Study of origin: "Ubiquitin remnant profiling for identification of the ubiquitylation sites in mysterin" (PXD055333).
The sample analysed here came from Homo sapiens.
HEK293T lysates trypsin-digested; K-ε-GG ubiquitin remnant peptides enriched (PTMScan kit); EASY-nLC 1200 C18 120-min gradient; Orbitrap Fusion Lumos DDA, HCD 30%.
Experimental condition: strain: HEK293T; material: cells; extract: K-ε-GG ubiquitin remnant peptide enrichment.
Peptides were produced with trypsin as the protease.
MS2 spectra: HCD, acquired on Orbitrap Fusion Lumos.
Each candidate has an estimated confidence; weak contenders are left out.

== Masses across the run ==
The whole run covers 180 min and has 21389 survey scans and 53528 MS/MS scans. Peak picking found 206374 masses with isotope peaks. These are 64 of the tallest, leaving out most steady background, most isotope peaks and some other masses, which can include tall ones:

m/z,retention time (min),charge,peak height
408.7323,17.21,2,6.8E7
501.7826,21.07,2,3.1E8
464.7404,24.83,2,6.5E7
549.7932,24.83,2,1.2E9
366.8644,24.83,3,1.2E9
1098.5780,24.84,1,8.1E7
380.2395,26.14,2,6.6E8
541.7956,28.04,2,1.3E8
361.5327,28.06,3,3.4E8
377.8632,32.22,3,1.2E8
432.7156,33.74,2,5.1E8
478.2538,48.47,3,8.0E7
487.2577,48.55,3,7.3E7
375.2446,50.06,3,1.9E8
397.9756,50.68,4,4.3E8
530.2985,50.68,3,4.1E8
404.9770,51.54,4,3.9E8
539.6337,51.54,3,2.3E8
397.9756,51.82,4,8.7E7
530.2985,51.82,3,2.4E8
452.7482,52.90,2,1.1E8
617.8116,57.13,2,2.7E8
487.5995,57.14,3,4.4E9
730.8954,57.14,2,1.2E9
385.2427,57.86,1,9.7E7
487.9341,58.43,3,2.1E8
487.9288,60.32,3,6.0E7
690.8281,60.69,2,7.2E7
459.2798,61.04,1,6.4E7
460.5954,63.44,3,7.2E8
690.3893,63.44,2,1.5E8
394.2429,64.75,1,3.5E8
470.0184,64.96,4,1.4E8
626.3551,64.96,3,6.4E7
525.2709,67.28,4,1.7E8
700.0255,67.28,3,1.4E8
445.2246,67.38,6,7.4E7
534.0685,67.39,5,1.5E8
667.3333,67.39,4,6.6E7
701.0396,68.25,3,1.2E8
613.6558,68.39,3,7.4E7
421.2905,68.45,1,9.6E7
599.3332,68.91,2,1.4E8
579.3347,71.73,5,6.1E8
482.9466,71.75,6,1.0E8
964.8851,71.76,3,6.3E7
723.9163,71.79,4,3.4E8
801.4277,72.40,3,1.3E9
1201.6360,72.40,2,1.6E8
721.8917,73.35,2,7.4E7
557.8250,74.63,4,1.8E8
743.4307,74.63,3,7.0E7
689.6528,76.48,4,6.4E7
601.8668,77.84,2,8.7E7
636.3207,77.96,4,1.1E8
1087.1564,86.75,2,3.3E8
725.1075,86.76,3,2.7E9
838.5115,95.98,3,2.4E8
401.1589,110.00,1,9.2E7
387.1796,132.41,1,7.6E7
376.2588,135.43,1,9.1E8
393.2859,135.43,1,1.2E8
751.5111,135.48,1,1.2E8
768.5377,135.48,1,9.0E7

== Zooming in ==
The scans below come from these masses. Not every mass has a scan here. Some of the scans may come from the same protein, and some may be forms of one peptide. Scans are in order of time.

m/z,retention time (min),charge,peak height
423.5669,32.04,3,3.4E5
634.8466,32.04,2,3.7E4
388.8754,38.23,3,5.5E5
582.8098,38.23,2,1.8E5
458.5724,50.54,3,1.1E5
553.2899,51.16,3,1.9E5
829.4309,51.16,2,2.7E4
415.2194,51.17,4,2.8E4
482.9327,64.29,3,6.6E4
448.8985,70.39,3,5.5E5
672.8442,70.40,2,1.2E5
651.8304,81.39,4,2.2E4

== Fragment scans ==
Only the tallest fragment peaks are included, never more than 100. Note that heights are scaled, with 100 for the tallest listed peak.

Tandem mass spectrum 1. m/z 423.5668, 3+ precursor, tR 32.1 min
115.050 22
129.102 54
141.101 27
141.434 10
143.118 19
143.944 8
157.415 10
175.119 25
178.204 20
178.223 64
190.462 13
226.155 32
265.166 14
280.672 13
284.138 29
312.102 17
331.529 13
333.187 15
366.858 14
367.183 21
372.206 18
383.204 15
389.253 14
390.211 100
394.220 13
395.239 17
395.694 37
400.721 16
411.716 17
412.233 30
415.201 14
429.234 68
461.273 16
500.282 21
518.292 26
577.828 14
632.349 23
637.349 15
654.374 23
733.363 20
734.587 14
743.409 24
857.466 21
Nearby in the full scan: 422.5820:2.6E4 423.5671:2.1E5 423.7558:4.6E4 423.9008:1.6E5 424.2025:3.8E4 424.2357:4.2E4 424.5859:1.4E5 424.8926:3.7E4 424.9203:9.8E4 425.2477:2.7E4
Candidates, best first:
* KPWPQK(gg)GTGR - very strong, 99%
Identified fragments: 175.119 = y1+, 333.187 = y3+, 390.211 = y4+, 632.349 = y5+, 857.466 = y7+, 429.234 = y7++, 226.155 = b2+, 412.233 = b3+, 637.349 = b5+, 372.206 = y4-H2O+, 394.220 = b3-H2O+

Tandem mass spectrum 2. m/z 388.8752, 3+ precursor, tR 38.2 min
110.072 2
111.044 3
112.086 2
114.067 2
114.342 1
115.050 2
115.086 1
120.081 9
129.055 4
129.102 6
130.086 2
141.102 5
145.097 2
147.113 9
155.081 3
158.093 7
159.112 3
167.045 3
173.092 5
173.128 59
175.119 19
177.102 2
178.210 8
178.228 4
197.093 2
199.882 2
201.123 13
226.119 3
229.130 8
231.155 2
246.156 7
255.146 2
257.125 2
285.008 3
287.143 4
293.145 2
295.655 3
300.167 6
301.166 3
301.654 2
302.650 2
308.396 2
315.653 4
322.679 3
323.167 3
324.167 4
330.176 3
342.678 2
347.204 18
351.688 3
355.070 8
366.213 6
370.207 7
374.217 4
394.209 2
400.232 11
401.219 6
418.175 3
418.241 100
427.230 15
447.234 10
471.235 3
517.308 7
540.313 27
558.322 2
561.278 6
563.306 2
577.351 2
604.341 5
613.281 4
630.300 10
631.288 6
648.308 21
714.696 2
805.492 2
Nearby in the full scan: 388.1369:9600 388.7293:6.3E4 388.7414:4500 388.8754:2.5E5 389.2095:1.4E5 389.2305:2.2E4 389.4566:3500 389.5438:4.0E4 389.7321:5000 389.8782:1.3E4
Candidates, best first:
* K(gg)GFNSVATAR - very strong, 99%
Identified fragments: 175.119 = y1+, 246.156 = y2+, 347.204 = y3+, 418.241 = y4+, 517.308 = y5+, 604.341 = y6+, 300.167 = b2+, 447.234 = b3+, 561.278 = b4+, 648.308 = b5+, 158.093 = y1-NH3+, 229.130 = y2-NH3+, 330.176 = y3-NH3+, 400.232 = y4-H2O+, 630.300 = b5-H2O+, 631.288 = b5-NH3+, 315.653 = b5-H2O++, 145.097 = internal AT-CO, 155.081 = internal AT-H2O, 173.092 = internal AT, 112.086 = imm R-NH3, 120.081 = imm F

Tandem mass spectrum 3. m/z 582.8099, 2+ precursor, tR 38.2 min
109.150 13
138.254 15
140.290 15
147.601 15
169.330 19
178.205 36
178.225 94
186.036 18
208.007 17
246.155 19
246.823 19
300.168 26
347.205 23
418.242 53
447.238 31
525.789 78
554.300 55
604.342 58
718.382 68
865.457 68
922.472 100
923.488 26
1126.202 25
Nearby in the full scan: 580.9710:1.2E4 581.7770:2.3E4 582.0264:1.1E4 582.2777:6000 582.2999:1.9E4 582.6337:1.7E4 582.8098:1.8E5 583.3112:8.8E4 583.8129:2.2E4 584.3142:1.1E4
Same neutral mass as scan 2, at another charge and at about the same time. Shared peaks include that scan's b2+, b3+, y2+, y3+, y4+ and y6+.
Candidates, best first:
* K(gg)GFNSVATAR - very strong, 99%
Identified fragments: 246.155 = y2+, 347.205 = y3+, 418.242 = y4+, 604.342 = y6+, 718.382 = y7+, 865.457 = y8+, 922.472 = y9+, 300.168 = b2+, 447.238 = b3+

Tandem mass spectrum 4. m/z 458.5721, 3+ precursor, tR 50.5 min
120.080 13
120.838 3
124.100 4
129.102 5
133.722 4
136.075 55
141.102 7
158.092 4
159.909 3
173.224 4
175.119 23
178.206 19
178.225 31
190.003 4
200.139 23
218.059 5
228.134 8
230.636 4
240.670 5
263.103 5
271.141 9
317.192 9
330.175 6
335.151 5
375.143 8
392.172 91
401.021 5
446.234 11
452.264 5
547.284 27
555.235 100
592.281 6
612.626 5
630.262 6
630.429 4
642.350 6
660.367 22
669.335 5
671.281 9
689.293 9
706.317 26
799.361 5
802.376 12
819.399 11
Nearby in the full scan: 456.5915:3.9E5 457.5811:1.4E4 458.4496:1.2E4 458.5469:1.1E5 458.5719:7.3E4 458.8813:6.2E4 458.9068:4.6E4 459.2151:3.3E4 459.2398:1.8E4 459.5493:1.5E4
Candidates, best first:
* NIDEK(gg)LTEAAR - very strong, 99%
Identified fragments: 175.119 = y1+, 317.192 = y3+, 446.234 = y4+, 547.284 = y5+, 660.367 = y6+, 228.134 = b2+, 158.092 = y1-NH3+, 642.350 = y6-H2O+, 200.139 = a2+

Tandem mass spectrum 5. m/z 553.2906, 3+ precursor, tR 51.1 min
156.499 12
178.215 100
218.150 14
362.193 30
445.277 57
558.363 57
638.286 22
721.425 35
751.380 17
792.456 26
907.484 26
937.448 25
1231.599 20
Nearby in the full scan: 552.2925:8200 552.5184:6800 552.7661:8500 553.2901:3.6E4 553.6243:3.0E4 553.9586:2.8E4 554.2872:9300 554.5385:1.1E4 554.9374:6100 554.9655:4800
Candidates, best first:
* HEK(gg)EIDAYIVQAK - very strong, 99%
Identified fragments: 218.150 = y2+, 445.277 = y4+, 558.363 = y5+, 721.425 = y6+, 792.456 = y7+, 907.484 = y8+, 638.286 = b4+, 751.380 = b5+, 937.448 = b7+

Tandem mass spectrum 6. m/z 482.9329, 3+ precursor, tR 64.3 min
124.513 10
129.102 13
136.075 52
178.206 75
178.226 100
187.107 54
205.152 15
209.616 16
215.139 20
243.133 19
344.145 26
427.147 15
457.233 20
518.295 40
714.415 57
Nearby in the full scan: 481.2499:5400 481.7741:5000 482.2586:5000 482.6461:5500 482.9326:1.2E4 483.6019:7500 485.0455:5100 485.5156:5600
Candidates, best first:
* DVELLYPVK(gg)EK - strong, 85%
Identified fragments: 518.295 = y3+, 714.415 = y5+, 344.145 = b3+, 457.233 = b4+, 129.102 = y1-H2O+, 187.107 = a2+, 215.139 = internal EL-CO, 243.133 = internal EL, 136.075 = imm Y

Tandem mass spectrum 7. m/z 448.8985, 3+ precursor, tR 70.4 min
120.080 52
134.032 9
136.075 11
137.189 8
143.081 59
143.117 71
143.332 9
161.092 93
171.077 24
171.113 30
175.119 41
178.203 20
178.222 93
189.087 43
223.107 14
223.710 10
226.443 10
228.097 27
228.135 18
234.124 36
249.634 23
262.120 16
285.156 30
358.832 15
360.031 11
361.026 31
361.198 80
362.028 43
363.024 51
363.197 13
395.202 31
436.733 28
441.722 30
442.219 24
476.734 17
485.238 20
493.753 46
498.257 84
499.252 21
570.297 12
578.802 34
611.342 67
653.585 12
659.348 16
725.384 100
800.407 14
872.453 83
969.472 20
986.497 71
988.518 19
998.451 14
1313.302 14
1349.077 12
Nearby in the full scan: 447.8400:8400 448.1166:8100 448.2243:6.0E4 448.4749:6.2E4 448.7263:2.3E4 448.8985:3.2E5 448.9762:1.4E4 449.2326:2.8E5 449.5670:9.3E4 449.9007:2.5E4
Candidates, best first:
* STGLNFNLHWR - very strong, 99%
Identified fragments: 175.119 = y1+, 361.198 = y2+, 498.257 = y3+, 249.634 = y3++, 611.342 = y4+, 725.384 = y5+, 363.197 = y5++, 872.453 = y6+, 436.733 = y6++, 986.497 = y7+, 493.753 = y7++, 578.802 = y9++, 189.087 = b2+, 969.472 = y7-NH3+, 485.238 = y7-NH3++, 570.297 = y9-NH3++, 171.077 = b2-H2O+, 228.097 = b3-H2O+, 161.092 = a2+, 143.117 = internal GL-CO, 171.113 = internal GL, 228.135 = internal LN, 234.124 = internal NF-CO, 262.120 = internal NF, 285.156 = internal GLN, 120.080 = imm F

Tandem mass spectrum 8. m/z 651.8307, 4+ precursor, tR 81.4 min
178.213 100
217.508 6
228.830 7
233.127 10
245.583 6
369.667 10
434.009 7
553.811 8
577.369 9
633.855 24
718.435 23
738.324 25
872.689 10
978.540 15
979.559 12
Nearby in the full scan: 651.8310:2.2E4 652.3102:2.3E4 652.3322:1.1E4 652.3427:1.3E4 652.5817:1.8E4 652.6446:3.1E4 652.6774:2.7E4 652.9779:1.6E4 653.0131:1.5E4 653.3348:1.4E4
Candidates, best first:
* NTFEFLK(gg)ENNFQPYPLPHVR - weak, 60%
Identified fragments: 718.435 = y6+, 978.540 = y8+, 553.811 = y9++

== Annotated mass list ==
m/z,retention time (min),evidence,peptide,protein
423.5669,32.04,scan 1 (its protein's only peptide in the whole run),KPWPQK(gg)GTGR,MRPL4 (rests on one peptide)
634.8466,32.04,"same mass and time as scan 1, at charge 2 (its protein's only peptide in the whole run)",KPWPQK(gg)GTGR,MRPL4 (rests on one peptide)
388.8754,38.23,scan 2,K(gg)GFNSVATAR,EPHX1
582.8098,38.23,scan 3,K(gg)GFNSVATAR,EPHX1
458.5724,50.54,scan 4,NIDEK(gg)LTEAAR,HPF1
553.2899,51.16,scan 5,HEK(gg)EIDAYIVQAK,REEP4
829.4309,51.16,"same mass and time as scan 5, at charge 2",HEK(gg)EIDAYIVQAK,REEP4
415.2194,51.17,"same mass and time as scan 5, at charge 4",HEK(gg)EIDAYIVQAK,REEP4
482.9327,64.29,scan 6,DVELLYPVK(gg)EK,EPHX1
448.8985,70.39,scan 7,STGLNFNLHWR,HPF1
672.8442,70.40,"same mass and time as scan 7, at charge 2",STGLNFNLHWR,HPF1
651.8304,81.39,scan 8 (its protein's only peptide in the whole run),NTFEFLK(gg)ENNFQPYPLPHVR (uncertain),"CLK3, if the peptide is right (rests on one peptide)"

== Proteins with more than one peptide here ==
- Scans 2, 3 and 6: 2 peptides of Epoxide hydrolase 1 (EPHX1, P07099). These scans cover residues 197-206 and 278-288 of its 455 residues.
- Scans 4 and 7: 2 peptides of Histone PARylation factor 1 (HPF1, Q9NWY4). These scans cover residues 97-107 and 187-197 of its 346 residues.